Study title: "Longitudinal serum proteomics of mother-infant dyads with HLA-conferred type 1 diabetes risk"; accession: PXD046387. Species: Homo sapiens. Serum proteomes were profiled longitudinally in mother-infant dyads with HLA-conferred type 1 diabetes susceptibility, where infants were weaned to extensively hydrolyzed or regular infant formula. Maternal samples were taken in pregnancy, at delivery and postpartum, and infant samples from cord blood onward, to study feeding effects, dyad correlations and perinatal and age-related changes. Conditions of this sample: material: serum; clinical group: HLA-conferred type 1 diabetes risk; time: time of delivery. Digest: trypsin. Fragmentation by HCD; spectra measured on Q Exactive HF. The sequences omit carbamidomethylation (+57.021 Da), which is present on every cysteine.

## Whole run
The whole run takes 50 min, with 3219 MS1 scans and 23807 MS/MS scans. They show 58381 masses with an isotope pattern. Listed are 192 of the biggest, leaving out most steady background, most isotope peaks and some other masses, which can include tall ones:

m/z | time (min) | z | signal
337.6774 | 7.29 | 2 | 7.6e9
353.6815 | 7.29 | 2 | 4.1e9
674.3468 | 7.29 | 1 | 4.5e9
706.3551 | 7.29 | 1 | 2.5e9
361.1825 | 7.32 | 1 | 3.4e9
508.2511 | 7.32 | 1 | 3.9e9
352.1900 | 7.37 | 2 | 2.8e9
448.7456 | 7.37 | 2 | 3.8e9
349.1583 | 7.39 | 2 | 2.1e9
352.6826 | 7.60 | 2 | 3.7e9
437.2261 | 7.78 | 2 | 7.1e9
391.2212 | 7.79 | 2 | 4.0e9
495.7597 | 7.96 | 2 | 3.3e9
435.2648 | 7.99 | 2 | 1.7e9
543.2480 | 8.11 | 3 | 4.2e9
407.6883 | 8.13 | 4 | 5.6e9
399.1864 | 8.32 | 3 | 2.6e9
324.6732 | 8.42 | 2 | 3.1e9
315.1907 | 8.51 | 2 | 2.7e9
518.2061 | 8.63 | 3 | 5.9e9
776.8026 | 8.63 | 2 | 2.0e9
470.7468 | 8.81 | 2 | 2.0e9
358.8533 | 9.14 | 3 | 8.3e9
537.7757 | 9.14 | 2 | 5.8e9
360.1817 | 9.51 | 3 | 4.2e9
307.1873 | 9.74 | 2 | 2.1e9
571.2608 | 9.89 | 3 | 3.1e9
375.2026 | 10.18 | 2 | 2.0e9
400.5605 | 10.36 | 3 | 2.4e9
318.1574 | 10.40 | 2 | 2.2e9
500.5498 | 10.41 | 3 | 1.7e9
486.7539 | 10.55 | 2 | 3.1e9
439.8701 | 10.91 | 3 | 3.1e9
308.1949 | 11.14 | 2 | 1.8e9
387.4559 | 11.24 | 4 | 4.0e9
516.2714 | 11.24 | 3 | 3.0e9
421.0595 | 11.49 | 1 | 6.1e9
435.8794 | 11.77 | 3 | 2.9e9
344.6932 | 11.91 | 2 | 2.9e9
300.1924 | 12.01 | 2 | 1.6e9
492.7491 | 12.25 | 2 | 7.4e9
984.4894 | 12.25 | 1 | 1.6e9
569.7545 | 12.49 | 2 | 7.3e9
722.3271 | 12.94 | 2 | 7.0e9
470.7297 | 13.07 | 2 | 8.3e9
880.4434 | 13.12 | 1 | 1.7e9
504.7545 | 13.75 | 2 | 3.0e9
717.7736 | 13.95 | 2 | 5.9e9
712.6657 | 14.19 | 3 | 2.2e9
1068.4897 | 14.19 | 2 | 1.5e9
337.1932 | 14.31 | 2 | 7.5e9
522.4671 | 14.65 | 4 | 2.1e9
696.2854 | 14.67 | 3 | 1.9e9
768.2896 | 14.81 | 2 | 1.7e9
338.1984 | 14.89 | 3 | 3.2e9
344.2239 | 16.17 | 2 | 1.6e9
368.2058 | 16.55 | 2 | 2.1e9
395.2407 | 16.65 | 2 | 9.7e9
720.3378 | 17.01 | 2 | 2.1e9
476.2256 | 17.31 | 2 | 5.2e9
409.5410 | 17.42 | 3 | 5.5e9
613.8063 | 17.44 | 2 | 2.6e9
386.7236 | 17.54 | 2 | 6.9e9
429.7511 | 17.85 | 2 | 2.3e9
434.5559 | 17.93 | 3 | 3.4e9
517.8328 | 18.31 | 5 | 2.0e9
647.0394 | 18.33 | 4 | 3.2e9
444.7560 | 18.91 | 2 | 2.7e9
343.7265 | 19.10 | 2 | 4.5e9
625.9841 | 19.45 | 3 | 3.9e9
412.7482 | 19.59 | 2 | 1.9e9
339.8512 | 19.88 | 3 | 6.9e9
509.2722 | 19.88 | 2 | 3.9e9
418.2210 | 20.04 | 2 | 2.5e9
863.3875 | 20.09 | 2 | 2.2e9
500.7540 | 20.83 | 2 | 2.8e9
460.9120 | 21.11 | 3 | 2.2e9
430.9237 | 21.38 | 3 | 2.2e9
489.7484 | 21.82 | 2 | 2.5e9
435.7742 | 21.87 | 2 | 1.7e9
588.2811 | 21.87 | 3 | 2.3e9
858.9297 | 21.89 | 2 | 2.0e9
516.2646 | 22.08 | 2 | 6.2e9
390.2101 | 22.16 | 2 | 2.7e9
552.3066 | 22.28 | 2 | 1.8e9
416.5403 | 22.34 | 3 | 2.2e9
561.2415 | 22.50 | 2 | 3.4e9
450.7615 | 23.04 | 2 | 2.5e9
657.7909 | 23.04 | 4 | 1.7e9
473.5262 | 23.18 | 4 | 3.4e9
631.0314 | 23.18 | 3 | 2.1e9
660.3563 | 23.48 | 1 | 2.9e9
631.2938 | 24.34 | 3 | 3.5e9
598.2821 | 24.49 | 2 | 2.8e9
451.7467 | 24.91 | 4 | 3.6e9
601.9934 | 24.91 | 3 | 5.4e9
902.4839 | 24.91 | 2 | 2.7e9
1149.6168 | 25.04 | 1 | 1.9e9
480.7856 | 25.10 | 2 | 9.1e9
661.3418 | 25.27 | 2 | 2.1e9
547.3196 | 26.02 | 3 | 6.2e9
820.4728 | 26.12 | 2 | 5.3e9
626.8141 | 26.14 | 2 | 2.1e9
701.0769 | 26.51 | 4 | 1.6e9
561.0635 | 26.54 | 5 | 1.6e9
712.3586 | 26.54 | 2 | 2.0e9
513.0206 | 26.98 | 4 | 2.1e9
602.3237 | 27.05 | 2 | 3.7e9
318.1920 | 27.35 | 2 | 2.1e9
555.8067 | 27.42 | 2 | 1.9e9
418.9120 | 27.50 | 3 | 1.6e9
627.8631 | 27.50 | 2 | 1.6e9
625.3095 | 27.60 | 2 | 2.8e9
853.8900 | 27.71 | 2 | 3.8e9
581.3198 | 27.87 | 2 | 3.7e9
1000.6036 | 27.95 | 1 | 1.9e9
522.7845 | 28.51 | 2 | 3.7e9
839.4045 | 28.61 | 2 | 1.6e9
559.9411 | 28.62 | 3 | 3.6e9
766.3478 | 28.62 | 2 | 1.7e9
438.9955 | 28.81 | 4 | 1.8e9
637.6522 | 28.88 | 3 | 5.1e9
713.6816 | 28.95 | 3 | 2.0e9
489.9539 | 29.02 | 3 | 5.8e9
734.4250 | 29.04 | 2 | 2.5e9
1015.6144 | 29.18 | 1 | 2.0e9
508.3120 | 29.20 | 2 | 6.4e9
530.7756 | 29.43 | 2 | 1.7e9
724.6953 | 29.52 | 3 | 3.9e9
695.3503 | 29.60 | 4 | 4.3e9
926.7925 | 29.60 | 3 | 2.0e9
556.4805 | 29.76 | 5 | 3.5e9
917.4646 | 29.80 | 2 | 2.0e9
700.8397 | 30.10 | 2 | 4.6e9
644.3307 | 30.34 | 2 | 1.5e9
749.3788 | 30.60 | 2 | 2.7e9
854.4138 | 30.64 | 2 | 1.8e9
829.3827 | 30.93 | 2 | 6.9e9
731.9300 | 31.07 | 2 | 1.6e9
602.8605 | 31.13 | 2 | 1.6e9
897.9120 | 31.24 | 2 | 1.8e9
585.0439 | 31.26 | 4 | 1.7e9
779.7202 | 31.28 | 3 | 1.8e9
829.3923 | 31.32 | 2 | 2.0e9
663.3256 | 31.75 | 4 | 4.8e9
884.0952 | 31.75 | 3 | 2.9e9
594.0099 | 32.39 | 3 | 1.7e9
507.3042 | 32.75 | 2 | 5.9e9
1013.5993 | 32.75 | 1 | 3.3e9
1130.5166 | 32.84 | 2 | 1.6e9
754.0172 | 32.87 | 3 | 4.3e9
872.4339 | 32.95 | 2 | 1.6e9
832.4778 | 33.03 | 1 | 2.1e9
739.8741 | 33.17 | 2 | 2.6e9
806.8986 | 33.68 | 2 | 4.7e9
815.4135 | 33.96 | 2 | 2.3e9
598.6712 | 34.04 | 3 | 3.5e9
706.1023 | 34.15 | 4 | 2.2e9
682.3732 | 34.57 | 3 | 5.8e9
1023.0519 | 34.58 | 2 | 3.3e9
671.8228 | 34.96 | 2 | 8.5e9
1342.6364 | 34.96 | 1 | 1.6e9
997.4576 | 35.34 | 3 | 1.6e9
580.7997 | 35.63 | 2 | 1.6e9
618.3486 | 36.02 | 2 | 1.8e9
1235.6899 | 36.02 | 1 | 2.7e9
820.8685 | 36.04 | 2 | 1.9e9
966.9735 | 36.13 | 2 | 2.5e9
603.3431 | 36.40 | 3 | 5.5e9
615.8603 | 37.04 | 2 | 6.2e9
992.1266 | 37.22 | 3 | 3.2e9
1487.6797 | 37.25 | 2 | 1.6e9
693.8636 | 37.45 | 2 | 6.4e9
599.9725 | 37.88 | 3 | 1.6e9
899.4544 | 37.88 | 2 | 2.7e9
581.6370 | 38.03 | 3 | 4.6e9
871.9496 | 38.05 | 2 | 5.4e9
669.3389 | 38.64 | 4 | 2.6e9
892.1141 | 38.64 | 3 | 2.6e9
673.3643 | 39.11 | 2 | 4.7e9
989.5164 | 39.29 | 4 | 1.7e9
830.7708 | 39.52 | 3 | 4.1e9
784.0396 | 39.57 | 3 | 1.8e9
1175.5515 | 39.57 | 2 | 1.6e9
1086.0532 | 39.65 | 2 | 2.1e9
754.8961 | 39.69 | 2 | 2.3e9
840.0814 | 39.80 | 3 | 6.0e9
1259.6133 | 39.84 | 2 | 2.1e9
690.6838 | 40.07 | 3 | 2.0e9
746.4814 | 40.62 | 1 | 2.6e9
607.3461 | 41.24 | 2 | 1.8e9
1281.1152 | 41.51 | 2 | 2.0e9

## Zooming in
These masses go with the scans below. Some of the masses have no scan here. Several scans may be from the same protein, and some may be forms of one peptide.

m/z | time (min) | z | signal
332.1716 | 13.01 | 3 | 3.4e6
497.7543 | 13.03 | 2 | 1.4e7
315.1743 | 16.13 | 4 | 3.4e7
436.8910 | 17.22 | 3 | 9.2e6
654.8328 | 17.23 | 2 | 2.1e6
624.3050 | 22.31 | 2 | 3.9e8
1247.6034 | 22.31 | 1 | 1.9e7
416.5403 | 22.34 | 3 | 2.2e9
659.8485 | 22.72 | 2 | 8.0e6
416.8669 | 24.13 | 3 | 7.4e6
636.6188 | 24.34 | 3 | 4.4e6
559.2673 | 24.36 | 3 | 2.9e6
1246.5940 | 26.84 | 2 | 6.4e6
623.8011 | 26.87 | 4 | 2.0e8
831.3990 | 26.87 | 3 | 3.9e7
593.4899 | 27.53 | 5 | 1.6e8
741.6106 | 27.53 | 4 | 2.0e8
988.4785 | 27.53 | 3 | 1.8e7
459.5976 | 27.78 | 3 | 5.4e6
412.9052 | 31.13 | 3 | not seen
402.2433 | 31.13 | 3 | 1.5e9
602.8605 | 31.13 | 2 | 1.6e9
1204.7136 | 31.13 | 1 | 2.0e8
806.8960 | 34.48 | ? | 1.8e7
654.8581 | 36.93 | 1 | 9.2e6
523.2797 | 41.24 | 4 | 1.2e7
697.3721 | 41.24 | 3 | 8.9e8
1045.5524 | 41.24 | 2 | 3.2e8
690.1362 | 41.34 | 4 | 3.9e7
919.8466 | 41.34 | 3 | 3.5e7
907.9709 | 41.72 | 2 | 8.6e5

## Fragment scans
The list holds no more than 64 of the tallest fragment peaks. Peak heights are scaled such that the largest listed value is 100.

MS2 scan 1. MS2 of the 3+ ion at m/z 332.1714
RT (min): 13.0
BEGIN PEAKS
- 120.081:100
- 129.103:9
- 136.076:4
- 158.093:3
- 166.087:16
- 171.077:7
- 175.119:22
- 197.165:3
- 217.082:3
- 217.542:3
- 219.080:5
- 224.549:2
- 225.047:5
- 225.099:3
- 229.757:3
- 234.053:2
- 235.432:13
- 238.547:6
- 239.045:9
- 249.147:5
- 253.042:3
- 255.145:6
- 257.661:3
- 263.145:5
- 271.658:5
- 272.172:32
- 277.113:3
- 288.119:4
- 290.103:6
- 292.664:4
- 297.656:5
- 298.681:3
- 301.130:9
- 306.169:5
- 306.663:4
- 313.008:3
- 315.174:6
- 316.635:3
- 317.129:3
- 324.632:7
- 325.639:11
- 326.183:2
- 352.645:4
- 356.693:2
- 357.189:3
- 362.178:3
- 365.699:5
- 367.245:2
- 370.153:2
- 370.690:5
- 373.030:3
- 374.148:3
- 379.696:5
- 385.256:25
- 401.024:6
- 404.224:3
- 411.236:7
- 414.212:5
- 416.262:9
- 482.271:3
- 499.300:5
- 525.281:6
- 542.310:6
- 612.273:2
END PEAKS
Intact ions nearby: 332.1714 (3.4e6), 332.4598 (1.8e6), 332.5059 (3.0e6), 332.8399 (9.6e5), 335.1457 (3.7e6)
Explained peaks: 166.09 [y1 +F], 542.31 [b4], 271.66 [b4 2+], 315.17 [b5 2+ +S], 379.70 [b6 2+ +E], 525.28 [b4-NH3], 263.15 [b4-NH3 2+], 306.17 [b5-H2O 2+], 306.66 [b5-NH3 2+], 370.69 [b6-H2O 2+], 288.12 [SEA internal], 414.21 [LYH internal], 120.08 [immonium F], 136.08 [immonium Y]
Potential peptides: {"KLYHSEAF": "good"}

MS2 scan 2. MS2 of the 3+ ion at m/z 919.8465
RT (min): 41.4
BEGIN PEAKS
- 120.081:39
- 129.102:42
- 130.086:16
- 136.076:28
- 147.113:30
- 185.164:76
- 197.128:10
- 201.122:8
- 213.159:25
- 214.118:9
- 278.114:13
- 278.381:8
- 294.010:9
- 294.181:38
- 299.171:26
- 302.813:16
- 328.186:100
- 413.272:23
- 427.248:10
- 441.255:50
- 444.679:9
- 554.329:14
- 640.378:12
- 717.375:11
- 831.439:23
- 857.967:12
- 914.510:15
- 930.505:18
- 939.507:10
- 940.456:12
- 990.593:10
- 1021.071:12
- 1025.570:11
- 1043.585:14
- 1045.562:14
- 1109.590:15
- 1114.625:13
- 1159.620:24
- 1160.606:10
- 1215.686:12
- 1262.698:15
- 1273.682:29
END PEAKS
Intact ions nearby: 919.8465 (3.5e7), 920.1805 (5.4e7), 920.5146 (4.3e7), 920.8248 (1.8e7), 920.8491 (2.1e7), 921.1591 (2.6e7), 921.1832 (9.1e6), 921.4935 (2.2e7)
Explained peaks: 147.11 [y1 +K], 294.18 [y2 +F], 441.26 [y3 +F], 554.33 [y4 +I], 831.44 [y6 +NY], 930.51 [y7 +V], 1043.59 [y8 +L], 1114.63 [y9 +A], 1045.56 [y17 2+], 1109.59 [y18 2+ +K], 1215.69 [y20 2+ +LV], 213.16 [b2 +IV], 328.19 [b3 +D], 1025.57 [b9], 857.97 [b15 2+], 914.51 [b16 2+ +L], 1021.07 [b18 2+ +VN], 129.10 [y1-H2O], 130.09 [y1-NH3], 185.16 [a2], 201.12 [TV internal], 214.12 [VN internal], 278.11 [NY internal], 120.08 [immonium F], 136.08 [immonium Y]
Potential peptides: {"IVDLVKELDRDTVFALVNYIFFK": "firm"}

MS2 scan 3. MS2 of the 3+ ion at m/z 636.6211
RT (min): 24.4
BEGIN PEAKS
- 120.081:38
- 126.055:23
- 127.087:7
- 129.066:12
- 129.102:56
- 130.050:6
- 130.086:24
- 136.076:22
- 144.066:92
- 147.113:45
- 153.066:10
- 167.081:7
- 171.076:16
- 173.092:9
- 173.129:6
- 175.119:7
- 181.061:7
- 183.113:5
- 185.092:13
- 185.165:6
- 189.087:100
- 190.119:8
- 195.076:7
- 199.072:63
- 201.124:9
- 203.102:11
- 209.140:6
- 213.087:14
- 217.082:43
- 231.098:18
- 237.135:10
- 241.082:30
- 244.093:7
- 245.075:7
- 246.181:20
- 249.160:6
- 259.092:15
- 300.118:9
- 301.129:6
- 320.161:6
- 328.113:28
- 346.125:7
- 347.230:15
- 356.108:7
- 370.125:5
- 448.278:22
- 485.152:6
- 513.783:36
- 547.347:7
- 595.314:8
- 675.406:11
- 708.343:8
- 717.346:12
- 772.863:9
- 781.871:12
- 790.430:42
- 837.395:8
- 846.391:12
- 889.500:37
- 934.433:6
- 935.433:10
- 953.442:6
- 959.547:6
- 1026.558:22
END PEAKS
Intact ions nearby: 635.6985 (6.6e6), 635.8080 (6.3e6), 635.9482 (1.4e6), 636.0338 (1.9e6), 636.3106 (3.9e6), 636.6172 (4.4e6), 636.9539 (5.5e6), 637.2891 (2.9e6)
Explained peaks: none made
Potential peptides: not identified

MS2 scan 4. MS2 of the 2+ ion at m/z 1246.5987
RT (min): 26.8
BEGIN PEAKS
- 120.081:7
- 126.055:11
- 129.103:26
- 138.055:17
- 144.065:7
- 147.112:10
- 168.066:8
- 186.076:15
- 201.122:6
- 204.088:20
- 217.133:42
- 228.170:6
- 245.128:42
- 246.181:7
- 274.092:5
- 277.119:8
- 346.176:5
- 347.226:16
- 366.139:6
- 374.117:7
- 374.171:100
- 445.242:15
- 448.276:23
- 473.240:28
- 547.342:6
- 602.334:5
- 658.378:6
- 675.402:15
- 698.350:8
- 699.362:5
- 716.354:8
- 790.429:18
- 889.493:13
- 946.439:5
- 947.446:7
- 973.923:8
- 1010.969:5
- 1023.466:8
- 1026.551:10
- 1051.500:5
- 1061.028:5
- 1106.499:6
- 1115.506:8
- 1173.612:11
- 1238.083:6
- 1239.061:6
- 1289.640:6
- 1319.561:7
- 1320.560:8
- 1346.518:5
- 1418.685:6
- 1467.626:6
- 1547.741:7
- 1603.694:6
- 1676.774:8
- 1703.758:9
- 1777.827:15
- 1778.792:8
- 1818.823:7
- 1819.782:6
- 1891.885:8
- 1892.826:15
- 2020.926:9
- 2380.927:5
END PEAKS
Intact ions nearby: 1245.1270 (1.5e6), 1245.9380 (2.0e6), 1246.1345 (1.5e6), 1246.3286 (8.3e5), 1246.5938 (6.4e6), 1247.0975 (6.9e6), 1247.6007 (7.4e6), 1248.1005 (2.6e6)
Explained peaks: 147.11 [y1 +K], 246.18 [y2 +V], 347.23 [y3 +T], 448.28 [y4 +T], 547.34 [y5 +V], 675.40 [y6 +Q], 790.43 [y7 +D], 889.49 [y8 +V], 1026.55 [y9 +H], 1173.61 [y10 +F], 1891.89 [y16], 245.13 [b2 +PF], 374.17 [b3 +E], 473.24 [b4 +V], 716.35 [b6 +KD], 946.44 [b8 +TE], 1319.56 [b11 +EED], 1603.69 [b13 +FH], 129.10 [y1-H2O], 228.17 [y2-H2O], 658.38 [y6-NH3], 1051.50 [y18-NH3 2+], 698.35 [b6-H2O], 1115.51 [b19-NH3 2+], 217.13 [a2], 346.18 [a3], 445.24 [a4], 1238.08 [precursor-NH3 2+], 201.12 [VT internal], 277.12 [FE internal], 374.12 [EED internal], 120.08 [immonium F], 1320.56 [b11 M+1]
Potential peptides: {"PFEVKDTEEEDFHVDQVTTVK": "firm"}

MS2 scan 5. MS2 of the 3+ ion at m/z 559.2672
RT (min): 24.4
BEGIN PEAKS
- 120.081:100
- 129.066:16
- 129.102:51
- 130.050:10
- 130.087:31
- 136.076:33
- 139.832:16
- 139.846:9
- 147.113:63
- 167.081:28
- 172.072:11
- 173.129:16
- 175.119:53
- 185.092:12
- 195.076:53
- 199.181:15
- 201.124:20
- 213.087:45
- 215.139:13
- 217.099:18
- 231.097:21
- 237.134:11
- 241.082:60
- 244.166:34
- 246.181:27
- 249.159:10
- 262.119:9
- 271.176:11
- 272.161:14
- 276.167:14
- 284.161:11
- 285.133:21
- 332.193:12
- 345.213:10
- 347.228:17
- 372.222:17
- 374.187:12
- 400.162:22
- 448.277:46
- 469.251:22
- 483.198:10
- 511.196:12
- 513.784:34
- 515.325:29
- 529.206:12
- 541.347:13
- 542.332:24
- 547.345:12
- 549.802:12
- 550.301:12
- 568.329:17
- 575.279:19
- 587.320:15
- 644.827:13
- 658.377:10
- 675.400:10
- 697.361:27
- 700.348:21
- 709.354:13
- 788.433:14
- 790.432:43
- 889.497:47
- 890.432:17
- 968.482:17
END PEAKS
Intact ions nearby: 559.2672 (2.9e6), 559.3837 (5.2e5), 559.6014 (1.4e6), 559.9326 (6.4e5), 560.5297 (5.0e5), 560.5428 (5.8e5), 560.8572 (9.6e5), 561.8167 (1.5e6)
Compared with scan 4, the neutral mass is about 816.40 Da lighter. The peaks in common include that scan's y1, y2, y3, y4, y5, y6, y7 and y8.
Explained peaks: 147.11 [y1 +K], 246.18 [y2 +V], 347.23 [y3 +T], 448.28 [y4 +T], 547.35 [y5 +V], 675.40 [y6 +Q], 790.43 [y7 +D], 889.50 [y8 +V], 513.78 [y9 2+ +H], 587.32 [y10 2+ +F], 644.83 [y11 2+ +D], 709.35 [y12 2+ +E], 129.10 [y1-H2O], 130.09 [y1-NH3], 658.38 [y6-NH3], 700.35 [y12-H2O 2+], 241.08 [b2-H2O], 231.10 [a2], 400.16 [DFH internal], 529.21 [EDFH internal], 120.08 [immonium F]
Potential peptides: {"EEEDFHVDQVTTVK": "firm"}

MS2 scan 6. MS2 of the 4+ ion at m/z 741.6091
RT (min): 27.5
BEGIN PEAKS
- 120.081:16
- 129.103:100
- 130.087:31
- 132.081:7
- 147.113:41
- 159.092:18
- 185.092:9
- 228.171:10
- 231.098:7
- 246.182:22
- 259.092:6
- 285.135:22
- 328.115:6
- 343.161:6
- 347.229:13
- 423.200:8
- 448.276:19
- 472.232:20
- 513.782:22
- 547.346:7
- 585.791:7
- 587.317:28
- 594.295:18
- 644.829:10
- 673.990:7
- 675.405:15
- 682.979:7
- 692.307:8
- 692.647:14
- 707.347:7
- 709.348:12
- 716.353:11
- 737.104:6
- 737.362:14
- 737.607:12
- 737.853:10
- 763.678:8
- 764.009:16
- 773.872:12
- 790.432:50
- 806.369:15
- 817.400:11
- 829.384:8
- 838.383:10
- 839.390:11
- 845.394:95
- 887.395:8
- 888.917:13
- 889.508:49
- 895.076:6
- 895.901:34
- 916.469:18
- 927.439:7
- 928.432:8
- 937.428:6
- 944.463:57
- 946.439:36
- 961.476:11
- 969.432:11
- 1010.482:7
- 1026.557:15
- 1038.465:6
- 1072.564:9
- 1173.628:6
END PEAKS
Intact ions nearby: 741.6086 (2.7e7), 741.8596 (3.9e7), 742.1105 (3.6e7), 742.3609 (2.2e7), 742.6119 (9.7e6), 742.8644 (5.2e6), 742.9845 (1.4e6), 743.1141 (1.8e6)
Relative to scan 4, this peptide measures about 471.22 Da heavier. The peaks in common include that scan's y3, y4, y5, y6, y7, y8, y9 and y10. Moved by the same mass: that scan's b2 to 716.35 (b5 here), b3 to 845.39 (b6 here), b4 to 944.46 (b7 here).
Explained peaks: 147.11 [y1 +K], 246.18 [y2 +V], 347.23 [y3 +T], 448.28 [y4 +T], 547.35 [y5 +V], 675.41 [y6 +Q], 790.43 [y7 +D], 889.51 [y8 +V], 1026.56 [y9 +H], 513.78 [y9 2+], 1173.63 [y10 +F], 587.32 [y10 2+], 888.92 [y15 2+], 946.44 [y16 2+ +D], 1010.48 [y17 2+ +K], 673.99 [y17 3+], 472.23 [b3 +WER], 716.35 [b5 +PF], 845.39 [b6 +E], 423.20 [b6 2+], 944.46 [b7 +V], 1072.56 [b8 +K], 594.30 [b9 2+ +D], 644.83 [b10 2+ +T], 709.35 [b11 2+ +E], 773.87 [b12 2+ +E], 838.38 [b13 2+ +E], 895.90 [b14 2+ +D], 969.43 [b15 2+ +F], 692.31 [b16 3+ +H], 763.68 [b18 3+ +VD], 806.37 [b19 3+ +Q], 839.39 [b20 3+ +V], 129.10 [y1-H2O], 130.09 [y1-NH3], 228.17 [y2-H2O], 937.43 [y16-H2O 2+], 927.44 [b7-NH3], 585.79 [b9-NH3 2+], 829.38 [b13-H2O 2+], 887.40 [b14-NH3 2+], 817.40 [a6], 916.47 [a7], 737.10 [precursor-H2O 4+], 231.10 [TE internal], 259.09 [EE internal], 285.14 [FH internal], 343.16 [VDQ internal], 120.08 [immonium F], 159.09 [immonium W], 692.65 [b16 3+ M+1], 764.01 [b18 3+ M+1]
Potential peptides: {"WERPFEVKDTEEEDFHVDQVTTVK": "firm"}

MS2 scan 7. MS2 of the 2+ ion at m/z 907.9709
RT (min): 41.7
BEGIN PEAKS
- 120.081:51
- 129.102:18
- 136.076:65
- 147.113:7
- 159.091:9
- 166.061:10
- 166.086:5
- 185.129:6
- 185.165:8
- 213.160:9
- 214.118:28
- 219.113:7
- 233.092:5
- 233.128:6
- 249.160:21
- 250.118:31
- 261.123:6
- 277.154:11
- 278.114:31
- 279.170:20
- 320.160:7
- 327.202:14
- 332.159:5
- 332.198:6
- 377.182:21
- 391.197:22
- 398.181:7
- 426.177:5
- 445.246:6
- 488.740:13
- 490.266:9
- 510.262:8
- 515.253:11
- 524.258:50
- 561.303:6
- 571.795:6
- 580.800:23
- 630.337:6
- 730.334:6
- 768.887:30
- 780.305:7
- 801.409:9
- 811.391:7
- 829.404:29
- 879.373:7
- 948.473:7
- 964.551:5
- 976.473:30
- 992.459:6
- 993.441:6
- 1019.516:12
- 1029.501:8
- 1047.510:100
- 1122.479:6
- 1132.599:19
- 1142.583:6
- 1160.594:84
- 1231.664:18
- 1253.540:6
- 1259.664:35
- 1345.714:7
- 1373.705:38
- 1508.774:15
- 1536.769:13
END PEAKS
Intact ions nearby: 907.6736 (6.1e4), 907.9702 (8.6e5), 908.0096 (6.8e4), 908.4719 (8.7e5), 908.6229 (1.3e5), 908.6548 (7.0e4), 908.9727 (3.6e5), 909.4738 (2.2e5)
Explained peaks: 166.09 [y1 +F], 279.17 [y2 +I], 730.33 [b6], 829.40 [b7 +V], 976.47 [b8 +F], 488.74 [b8 2+], 1047.51 [b9 +A], 524.26 [b9 2+], 1160.59 [b10 +L], 580.80 [b10 2+], 1259.66 [b11 +V], 630.34 [b11 2+], 1373.71 [b12 +N], 1536.77 [b13 +Y], 768.89 [b13 2+], 811.39 [b7-H2O], 1029.50 [b9-H2O], 515.25 [b9-H2O 2+], 1142.58 [b10-H2O], 571.80 [b10-H2O 2+], 801.41 [a7], 948.47 [a8], 1019.52 [a9], 1132.60 [a10], 1231.66 [a11], 1345.71 [a12], 1508.77 [a13], 185.13 [AL internal], 185.17 [LV-CO internal], 213.16 [LV internal], 214.12 [VN internal], 219.11 [FA internal], 249.16 [YI-CO internal], 250.12 [NY-CO internal], 277.15 [YI internal], 278.11 [NY internal], 327.20 [LVN internal], 332.20 [FAL internal], 377.18 [VNY internal], 391.20 [NYI internal], 490.27 [LVNY internal], 120.08 [immonium F], 136.08 [immonium Y]
Potential peptides: {"ELDRDTVFALVNYIF": "firm"}

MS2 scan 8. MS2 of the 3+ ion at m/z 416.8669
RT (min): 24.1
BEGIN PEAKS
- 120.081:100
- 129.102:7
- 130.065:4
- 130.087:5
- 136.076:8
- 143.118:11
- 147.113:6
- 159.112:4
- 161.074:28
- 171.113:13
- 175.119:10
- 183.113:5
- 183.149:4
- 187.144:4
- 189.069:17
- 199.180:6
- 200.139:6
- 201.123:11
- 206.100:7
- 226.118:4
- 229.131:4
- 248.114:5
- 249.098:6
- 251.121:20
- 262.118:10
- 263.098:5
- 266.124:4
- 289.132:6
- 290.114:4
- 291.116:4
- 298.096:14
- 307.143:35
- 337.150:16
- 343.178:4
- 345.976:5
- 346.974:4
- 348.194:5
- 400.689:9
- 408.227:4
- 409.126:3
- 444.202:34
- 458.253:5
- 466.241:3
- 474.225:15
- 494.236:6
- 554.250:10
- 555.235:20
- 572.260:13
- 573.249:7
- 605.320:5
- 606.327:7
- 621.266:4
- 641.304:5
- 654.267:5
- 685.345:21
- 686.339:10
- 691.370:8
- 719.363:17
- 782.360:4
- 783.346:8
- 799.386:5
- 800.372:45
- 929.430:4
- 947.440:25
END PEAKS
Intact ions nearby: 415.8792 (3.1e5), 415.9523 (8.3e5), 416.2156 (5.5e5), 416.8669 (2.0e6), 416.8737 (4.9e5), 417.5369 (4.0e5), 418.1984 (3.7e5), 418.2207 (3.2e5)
Explained peaks: 147.11 [y1 +K], 307.14 [y2 +C], 444.20 [y3 +H], 572.26 [y4 +Q], 685.35 [y5 +I], 343.18 [y5 2+], 800.37 [y6 +N(deam)], 400.69 [y6 2+], 947.44 [y7 +F], 474.23 [y7 2+], 171.11 [b2 +LG], 129.10 [y1-H2O], 130.09 [y1-NH3], 289.13 [y2-H2O], 290.11 [y2-NH3], 554.25 [y4-H2O], 555.24 [y4-NH3], 783.35 [y6-NH3], 143.12 [a2], 161.07 [GM-CO internal], 189.07 [GM internal], 266.12 [QH internal], 298.10 [HC internal], 494.24 [N(deam)IQH internal], 120.08 [immonium F]
Potential peptides: {"LGMFN(deam)IQHCK": "firm"}

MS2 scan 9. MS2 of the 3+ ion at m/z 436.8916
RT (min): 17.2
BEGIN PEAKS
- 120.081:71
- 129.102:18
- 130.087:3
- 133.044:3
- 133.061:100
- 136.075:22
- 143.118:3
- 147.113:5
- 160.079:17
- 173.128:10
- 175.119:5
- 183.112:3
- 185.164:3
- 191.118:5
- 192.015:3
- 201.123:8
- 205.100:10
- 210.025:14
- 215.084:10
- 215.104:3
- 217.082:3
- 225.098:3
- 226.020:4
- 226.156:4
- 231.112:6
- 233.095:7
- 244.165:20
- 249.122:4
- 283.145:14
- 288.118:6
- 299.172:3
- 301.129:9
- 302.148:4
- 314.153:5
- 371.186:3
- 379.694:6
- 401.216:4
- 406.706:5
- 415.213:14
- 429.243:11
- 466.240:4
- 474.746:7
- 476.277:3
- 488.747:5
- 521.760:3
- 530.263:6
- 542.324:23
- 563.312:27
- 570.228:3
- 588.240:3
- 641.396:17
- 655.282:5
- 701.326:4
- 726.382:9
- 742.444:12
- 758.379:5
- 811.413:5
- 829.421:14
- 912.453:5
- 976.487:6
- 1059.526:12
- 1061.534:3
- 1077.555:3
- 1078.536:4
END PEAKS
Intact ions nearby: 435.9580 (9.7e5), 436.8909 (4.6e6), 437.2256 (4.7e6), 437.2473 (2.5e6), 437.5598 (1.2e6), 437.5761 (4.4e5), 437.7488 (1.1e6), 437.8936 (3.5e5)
Explained peaks: 133.06 [y1 +N], 758.38 [b6], 379.69 [b6 2+], 829.42 [b7 +A], 415.21 [b7 2+], 976.49 [b8 +F], 488.75 [b8 2+], 215.10 [y2-NH3], 811.41 [b7-H2O], 1059.53 [b9-H2O], 530.26 [b9-H2O 2+], 173.13 [TV-CO internal], 183.11 [TV-H2O internal], 201.12 [TV internal], 217.08 [SE internal], 225.10 [HS internal], 231.11 [FT-H2O internal], 249.12 [FT internal], 288.12 [SEA internal], 301.13 [YH internal], 120.08 [immonium F], 136.08 [immonium Y]
Potential peptides: {"KLYHSEAFTVN": "firm"}

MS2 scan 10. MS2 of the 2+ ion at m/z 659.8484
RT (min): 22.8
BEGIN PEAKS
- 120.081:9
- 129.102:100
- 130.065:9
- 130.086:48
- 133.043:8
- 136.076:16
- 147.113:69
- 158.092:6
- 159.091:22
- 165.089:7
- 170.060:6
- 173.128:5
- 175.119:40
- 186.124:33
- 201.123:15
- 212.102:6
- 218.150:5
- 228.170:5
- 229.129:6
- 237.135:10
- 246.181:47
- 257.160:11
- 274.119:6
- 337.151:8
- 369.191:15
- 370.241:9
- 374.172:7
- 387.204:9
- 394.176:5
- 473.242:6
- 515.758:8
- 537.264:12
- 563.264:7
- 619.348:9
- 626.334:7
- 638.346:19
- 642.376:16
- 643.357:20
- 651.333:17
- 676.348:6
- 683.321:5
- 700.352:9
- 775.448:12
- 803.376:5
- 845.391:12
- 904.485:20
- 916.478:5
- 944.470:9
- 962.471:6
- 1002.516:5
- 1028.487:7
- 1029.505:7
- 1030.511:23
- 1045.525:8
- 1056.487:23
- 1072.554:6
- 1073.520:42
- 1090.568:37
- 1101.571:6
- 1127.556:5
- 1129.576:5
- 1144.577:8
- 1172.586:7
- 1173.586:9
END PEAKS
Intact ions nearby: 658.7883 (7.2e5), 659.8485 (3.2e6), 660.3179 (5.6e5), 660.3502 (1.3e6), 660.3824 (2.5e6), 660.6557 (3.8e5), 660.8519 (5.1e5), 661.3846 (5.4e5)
Explained peaks: 147.11 [y1 +K], 246.18 [y2 +V], 619.35 [y5 +PFE], 775.45 [y6 +R], 904.49 [y7 +E], 1090.57 [y8 +W], 229.13 [b2 +(carb)-GK], 700.35 [b5 +WER], 944.47 [b7 +PF], 1073.52 [b8 +E], 537.26 [b8 2+], 1172.59 [b9 +V], 129.10 [y1-H2O], 130.09 [y1-NH3], 228.17 [y2-H2O], 1072.55 [y8-H2O], 212.10 [b2-NH3], 683.32 [b5-NH3], 1056.49 [b8-NH3], 916.48 [a7], 1045.53 [a8], 651.33 [precursor-NH3 2+], 374.17 [PFE internal], 473.24 [PFEV internal], 120.08 [immonium F], 159.09 [immonium W], 1173.59 [b9 M+1]
Potential peptides: {"(carb)-GKWERPFEVK": "fair", "GK(carb)WERPFEVK": "speculative"}

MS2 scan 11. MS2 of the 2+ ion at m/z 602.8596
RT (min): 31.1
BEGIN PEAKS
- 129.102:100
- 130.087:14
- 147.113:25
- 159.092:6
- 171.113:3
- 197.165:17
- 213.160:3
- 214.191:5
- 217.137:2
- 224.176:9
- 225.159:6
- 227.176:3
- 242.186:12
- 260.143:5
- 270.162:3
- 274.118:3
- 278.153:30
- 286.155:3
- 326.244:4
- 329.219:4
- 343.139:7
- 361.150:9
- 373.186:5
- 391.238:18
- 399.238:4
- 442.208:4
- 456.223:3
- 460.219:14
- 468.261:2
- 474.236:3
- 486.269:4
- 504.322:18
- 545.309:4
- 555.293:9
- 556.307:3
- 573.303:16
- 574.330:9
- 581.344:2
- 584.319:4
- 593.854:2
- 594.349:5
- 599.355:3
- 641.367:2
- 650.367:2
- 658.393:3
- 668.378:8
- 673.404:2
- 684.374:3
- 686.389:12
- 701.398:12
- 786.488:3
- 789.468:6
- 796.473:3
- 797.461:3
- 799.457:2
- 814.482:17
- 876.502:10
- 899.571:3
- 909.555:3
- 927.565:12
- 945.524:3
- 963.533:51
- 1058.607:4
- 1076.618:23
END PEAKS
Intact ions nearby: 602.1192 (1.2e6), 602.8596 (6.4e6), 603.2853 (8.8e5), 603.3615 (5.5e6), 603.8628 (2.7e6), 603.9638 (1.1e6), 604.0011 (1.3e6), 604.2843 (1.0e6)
Explained peaks: 147.11 [y1 +K], 278.15 [y2 +M], 391.24 [y3 +L], 504.32 [y4 +L], 789.47 [y6 +WV], 876.50 [y7 +S], 963.53 [y8 +S], 1076.62 [y9 +L], 242.19 [b2 +KL], 329.22 [b3 +S], 701.40 [b6 +SWV], 814.48 [b7 +L], 927.57 [b8 +L], 1058.61 [b9 +M], 129.10 [y1-H2O], 130.09 [y1-NH3], 260.14 [y2-H2O], 945.52 [y8-H2O], 224.18 [b2-H2O], 225.16 [b2-NH3], 584.32 [b5-H2O], 684.37 [b6-NH3], 796.47 [b7-H2O], 797.46 [b7-NH3], 909.56 [b8-H2O], 214.19 [a2], 673.40 [a6], 786.49 [a7], 899.57 [a8], 593.85 [precursor-H2O 2+], 594.35 [precursor-NH3 2+], 213.16 [VL internal], 227.18 [LL internal], 274.12 [SW internal], 286.16 [WV internal], 326.24 [VLL internal], 343.14 [SSW-H2O internal], 361.15 [SSW internal], 373.19 [SWV internal], 399.24 [WVL internal], 460.22 [SSWV internal], 474.24 [LSSW internal], 486.27 [SWVL internal], 159.09 [immonium W]
Potential peptides: {"KLSSWVLLMK": "firm"}

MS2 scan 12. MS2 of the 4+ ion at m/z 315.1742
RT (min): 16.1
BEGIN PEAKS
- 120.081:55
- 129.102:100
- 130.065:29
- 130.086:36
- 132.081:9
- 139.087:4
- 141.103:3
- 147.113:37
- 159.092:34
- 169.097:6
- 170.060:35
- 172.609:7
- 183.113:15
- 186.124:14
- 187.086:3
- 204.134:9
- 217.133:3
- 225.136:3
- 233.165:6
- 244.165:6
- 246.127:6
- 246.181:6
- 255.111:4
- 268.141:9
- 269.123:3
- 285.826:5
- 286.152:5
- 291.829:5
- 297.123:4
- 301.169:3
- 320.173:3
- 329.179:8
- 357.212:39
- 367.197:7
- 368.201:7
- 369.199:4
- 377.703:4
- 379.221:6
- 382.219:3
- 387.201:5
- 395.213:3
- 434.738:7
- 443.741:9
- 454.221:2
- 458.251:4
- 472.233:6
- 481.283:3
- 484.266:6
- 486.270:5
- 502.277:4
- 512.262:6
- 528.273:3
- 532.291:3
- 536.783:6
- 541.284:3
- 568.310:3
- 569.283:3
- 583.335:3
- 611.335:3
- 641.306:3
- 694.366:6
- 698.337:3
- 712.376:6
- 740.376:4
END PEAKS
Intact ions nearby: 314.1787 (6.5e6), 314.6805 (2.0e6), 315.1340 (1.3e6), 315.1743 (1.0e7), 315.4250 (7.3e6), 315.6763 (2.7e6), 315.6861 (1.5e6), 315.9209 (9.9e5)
Explained peaks: 147.11 [y1 +K], 246.18 [y2 +V], 357.21 [y3 +E(-h2o)], 301.17 [y5 2+ +PF], 379.22 [y6 2+ +R], 443.74 [y7 2+ +E], 536.78 [y8 2+ +W], 186.12 [b2 +GK], 329.18 [b5 2+ +WER], 377.70 [b6 2+ +P], 129.10 [y1-H2O], 130.09 [y1-NH3], 486.27 [y4-H2O], 434.74 [y7-H2O 2+], 528.27 [y8-NH3 2+], 169.10 [b2-NH3], 320.17 [b5-H2O 2+], 268.14 [ER-H2O internal], 286.15 [ER internal], 454.22 [WER-H2O internal], 472.23 [WER internal], 512.26 [RPFE(-h2o) internal], 569.28 [WERP internal], 120.08 [immonium F], 159.09 [immonium W]
Potential peptides: {"GKWERPFE(-h2o)VK": "good"}

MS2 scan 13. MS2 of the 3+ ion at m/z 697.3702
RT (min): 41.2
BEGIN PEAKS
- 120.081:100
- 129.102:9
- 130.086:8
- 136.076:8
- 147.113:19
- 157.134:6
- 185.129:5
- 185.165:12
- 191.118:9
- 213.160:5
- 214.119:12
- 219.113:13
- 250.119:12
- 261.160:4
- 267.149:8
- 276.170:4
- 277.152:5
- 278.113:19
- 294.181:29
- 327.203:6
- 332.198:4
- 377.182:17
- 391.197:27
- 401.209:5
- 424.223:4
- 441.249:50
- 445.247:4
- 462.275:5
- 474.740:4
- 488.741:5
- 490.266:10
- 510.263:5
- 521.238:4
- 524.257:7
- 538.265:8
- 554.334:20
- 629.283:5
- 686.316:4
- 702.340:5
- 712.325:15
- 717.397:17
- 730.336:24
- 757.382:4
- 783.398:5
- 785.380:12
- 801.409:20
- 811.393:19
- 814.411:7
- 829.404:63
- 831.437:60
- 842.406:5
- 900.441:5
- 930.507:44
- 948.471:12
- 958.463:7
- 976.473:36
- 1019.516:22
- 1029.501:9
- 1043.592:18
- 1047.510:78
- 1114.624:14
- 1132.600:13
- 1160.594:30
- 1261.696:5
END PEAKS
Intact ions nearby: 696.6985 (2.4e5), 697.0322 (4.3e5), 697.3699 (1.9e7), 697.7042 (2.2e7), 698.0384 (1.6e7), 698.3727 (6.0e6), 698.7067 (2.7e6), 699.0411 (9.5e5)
Against scan 7, this peptide measures about 275.16 Da heavier. Shared peaks include that scan's b6, b7, b8, b8 2+, b9, b9 2+ and b10. Shifted by that mass: that scan's y1 to 441.25 (y3 here), y2 to 554.33 (y4 here).
Explained peaks: 147.11 [y1 +K], 294.18 [y2 +F], 441.25 [y3 +F], 554.33 [y4 +I], 717.40 [y5 +Y], 831.44 [y6 +N], 930.51 [y7 +V], 1043.59 [y8 +L], 1114.62 [y9 +A], 1261.70 [y10 +F], 629.28 [b5], 730.34 [b6 +T], 829.40 [b7 +V], 976.47 [b8 +F], 488.74 [b8 2+], 1047.51 [b9 +A], 524.26 [b9 2+], 1160.59 [b10 +L], 129.10 [y1-H2O], 130.09 [y1-NH3], 276.17 [y2-H2O], 277.15 [y2-NH3], 424.22 [y3-NH3], 814.41 [y6-NH3], 712.33 [b6-H2O], 811.39 [b7-H2O], 958.46 [b8-H2O], 1029.50 [b9-H2O], 702.34 [a6], 801.41 [a7], 1019.52 [a9], 1132.60 [a10], 157.13 [AL-CO internal], 185.13 [AL internal], 185.17 [LV-CO internal], 191.12 [FA-CO internal], 213.16 [LV internal], 214.12 [VN internal], 219.11 [FA internal], 250.12 [NY-CO internal], 261.16 [IF internal], 278.11 [NY internal], 327.20 [LVN internal], 332.20 [FAL internal], 377.18 [VNY internal], 391.20 [NYI internal], 490.27 [LVNY internal], 538.27 [NYIF internal], 120.08 [immonium F], 136.08 [immonium Y]
Potential peptides: {"ELDRDTVFALVNYIFFK": "firm"}

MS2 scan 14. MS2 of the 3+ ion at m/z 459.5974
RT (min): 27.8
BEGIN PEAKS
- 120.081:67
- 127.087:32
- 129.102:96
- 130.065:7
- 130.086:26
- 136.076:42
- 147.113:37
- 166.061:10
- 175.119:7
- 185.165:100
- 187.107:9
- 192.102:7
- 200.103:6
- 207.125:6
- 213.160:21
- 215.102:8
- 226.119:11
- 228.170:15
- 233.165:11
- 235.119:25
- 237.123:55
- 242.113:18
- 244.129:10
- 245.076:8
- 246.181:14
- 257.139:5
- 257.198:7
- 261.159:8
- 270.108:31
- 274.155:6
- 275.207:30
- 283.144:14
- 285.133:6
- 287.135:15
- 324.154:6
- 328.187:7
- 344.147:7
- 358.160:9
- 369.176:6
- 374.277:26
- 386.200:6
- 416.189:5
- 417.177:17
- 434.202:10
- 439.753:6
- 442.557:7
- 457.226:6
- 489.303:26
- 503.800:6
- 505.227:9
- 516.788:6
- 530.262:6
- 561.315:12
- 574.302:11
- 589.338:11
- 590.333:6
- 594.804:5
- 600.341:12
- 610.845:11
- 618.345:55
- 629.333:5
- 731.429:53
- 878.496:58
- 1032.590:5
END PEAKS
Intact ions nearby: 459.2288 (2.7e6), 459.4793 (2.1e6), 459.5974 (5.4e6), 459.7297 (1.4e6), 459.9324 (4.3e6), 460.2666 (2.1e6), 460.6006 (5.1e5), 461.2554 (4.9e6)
Explained peaks: 147.11 [y1 +K], 275.21 [y2 +K], 374.28 [y3 +V], 489.30 [y4 +D], 618.35 [y5 +E], 731.43 [y6 +L], 878.50 [y7 +F], 439.75 [y7 2+], 503.80 [y8 2+ +K], 561.32 [y9 2+ +D], 610.85 [y10 2+ +V], 130.09 [y1-NH3], 257.20 [y2-H2O], 600.34 [y5-H2O], 629.33 [b5-NH3], 129.10 [a1], 228.17 [a2], 187.11 [VD-CO internal], 215.10 [VD internal], 233.17 [FL-CO internal], 244.13 [DK internal], 245.08 [ED internal], 261.16 [FL internal], 344.15 [EDV internal], 358.16 [LED internal], 457.23 [LEDV internal], 505.23 [FLED internal], 120.08 [immonium F]
Potential peptides: {"(carb)-LVDKFLEDVKK": "good"}

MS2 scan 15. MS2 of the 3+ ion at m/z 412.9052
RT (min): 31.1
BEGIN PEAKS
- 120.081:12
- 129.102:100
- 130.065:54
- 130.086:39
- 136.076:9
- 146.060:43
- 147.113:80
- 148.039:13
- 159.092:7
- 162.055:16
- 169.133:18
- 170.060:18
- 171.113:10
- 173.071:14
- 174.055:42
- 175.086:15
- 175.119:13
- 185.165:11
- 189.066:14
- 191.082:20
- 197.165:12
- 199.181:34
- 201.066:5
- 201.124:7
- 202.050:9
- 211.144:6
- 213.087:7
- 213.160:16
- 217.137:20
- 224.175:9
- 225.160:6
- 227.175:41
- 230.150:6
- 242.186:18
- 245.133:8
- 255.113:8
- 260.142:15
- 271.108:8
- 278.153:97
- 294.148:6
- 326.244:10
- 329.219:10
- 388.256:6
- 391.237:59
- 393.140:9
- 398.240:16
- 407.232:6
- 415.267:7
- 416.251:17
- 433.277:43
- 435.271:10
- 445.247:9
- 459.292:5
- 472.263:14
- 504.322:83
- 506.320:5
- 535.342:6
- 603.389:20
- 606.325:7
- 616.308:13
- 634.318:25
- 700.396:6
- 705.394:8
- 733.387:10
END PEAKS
Relative to scan 11, this peptide measures about 31.99 Da heavier. Shared peaks include scan 11's b2, b3, y1, y2, y3 and y4. Moved by the same mass: scan 11's b6 to 733.39.
Explained peaks: 147.11 [y1 +K], 278.15 [y2 +M], 391.24 [y3 +L], 504.32 [y4 +L], 603.39 [y5 +V], 242.19 [b2 +KL], 329.22 [b3 +S], 416.25 [b4 +S], 634.32 [b5 +W(diox)], 733.39 [b6 +V], 129.10 [y1-H2O], 130.09 [y1-NH3], 260.14 [y2-H2O], 224.18 [b2-H2O], 225.16 [b2-NH3], 398.24 [b4-H2O], 616.31 [b5-H2O], 388.26 [a4], 606.33 [a5], 705.39 [a6], 407.23 [precursor-NH3 3+], 326.24 [VLL internal], 393.14 [SSW(diox) internal], 159.09 [immonium W]
Potential peptides: {"KLSSW(diox)VLLMK": "good"}

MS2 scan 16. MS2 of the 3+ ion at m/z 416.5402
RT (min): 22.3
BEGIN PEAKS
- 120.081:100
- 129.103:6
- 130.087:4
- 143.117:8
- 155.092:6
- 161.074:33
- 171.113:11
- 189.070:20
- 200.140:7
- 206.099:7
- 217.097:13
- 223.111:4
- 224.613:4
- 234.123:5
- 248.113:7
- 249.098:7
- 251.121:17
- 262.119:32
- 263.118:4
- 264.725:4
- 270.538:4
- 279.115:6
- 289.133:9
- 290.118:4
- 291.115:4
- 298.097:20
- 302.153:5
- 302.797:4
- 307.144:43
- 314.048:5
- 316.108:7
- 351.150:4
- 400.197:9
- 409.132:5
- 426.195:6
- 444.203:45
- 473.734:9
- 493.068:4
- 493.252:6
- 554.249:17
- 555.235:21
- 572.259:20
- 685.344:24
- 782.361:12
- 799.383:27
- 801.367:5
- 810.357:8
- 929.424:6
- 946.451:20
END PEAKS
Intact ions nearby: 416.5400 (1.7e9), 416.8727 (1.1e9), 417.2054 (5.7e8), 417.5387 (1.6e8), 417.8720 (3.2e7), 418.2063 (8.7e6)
Against scan 8, the neutral mass is about 0.98 Da lighter. Recurring here: that scan's b2, y2, y3, y4 and y5. Moved by the same mass, divided by the ion's charge: scan 8's y6 to 799.38, y6 2+ to 400.20, y7 to 946.45, y7 2+ to 473.73.
Explained peaks: 307.14 [y2 +CK], 444.20 [y3 +H], 572.26 [y4 +Q], 685.34 [y5 +I], 799.38 [y6 +N], 400.20 [y6 2+], 946.45 [y7 +F], 473.73 [y7 2+], 171.11 [b2 +LG], 302.15 [b3 +M], 129.10 [y1-H2O], 130.09 [y1-NH3], 289.13 [y2-H2O], 290.12 [y2-NH3], 426.20 [y3-H2O], 554.25 [y4-H2O], 555.24 [y4-NH3], 782.36 [y6-NH3], 929.42 [y7-NH3], 143.12 [a2], 161.07 [GM-CO internal], 189.07 [GM internal], 234.12 [FN-CO internal], 251.12 [MF-CO internal], 262.12 [FN internal], 279.12 [MF internal], 298.10 [HC internal], 493.25 [NIQH internal], 120.08 [immonium F]
Potential peptides: {"LGMFNIQHCK": "firm"}

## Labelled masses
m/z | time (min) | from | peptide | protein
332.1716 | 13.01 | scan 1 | KLYHSEAF | SERPINA1
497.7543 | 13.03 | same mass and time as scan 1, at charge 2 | KLYHSEAF | SERPINA1
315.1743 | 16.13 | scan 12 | GKWERPFE(-h2o)VK | SERPINA1
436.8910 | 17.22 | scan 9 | KLYHSEAFTVN | SERPINA1
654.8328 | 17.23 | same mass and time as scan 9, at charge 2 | KLYHSEAFTVN | SERPINA1
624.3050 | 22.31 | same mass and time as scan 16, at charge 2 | LGMFNIQHCK | SERPINA1
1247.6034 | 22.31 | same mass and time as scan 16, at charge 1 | LGMFNIQHCK | SERPINA1
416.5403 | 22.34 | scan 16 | LGMFNIQHCK | SERPINA1
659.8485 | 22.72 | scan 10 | (carb)-GKWERPFEVK (site uncertain) | SERPINA1
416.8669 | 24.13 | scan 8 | LGMFN(deam)IQHCK | SERPINA1
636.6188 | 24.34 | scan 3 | no label | -
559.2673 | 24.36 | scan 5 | EEEDFHVDQVTTVK | SERPINA1
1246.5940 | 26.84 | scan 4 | PFEVKDTEEEDFHVDQVTTVK | SERPINA1
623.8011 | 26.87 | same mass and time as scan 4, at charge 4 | PFEVKDTEEEDFHVDQVTTVK | SERPINA1
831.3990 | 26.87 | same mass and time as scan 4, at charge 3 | PFEVKDTEEEDFHVDQVTTVK | SERPINA1
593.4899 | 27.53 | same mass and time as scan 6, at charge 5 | WERPFEVKDTEEEDFHVDQVTTVK | SERPINA1
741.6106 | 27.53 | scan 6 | WERPFEVKDTEEEDFHVDQVTTVK | SERPINA1
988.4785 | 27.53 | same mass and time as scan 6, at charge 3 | WERPFEVKDTEEEDFHVDQVTTVK | SERPINA1
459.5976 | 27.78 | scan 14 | (carb)-LVDKFLEDVKK | SERPINA1
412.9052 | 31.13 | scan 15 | KLSSW(diox)VLLMK | SERPINA1
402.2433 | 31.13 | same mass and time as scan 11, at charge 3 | KLSSWVLLMK | SERPINA1
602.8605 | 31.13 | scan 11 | KLSSWVLLMK | SERPINA1
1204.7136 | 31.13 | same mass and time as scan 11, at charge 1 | KLSSWVLLMK | SERPINA1
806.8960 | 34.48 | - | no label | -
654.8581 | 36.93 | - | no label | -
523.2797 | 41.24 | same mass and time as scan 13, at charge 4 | ELDRDTVFALVNYIFFK | SERPINA1
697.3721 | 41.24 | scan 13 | ELDRDTVFALVNYIFFK | SERPINA1
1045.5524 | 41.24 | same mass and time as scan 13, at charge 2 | ELDRDTVFALVNYIFFK | SERPINA1
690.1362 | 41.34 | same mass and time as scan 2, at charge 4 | IVDLVKELDRDTVFALVNYIFFK | SERPINA1
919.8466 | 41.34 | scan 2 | IVDLVKELDRDTVFALVNYIFFK | SERPINA1
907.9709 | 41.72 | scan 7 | ELDRDTVFALVNYIF | SERPINA1

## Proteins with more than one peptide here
- Scans 1, 2, 4, 5, 6, 7, 8, 9, 10, 11, 12, 13, 14, 15 and 16: 12 peptides of Alpha-1-antitrypsin (SERPINA1, P01009). These scans cover residues 150-170, 193-241 and 248-267 of its 418 residues.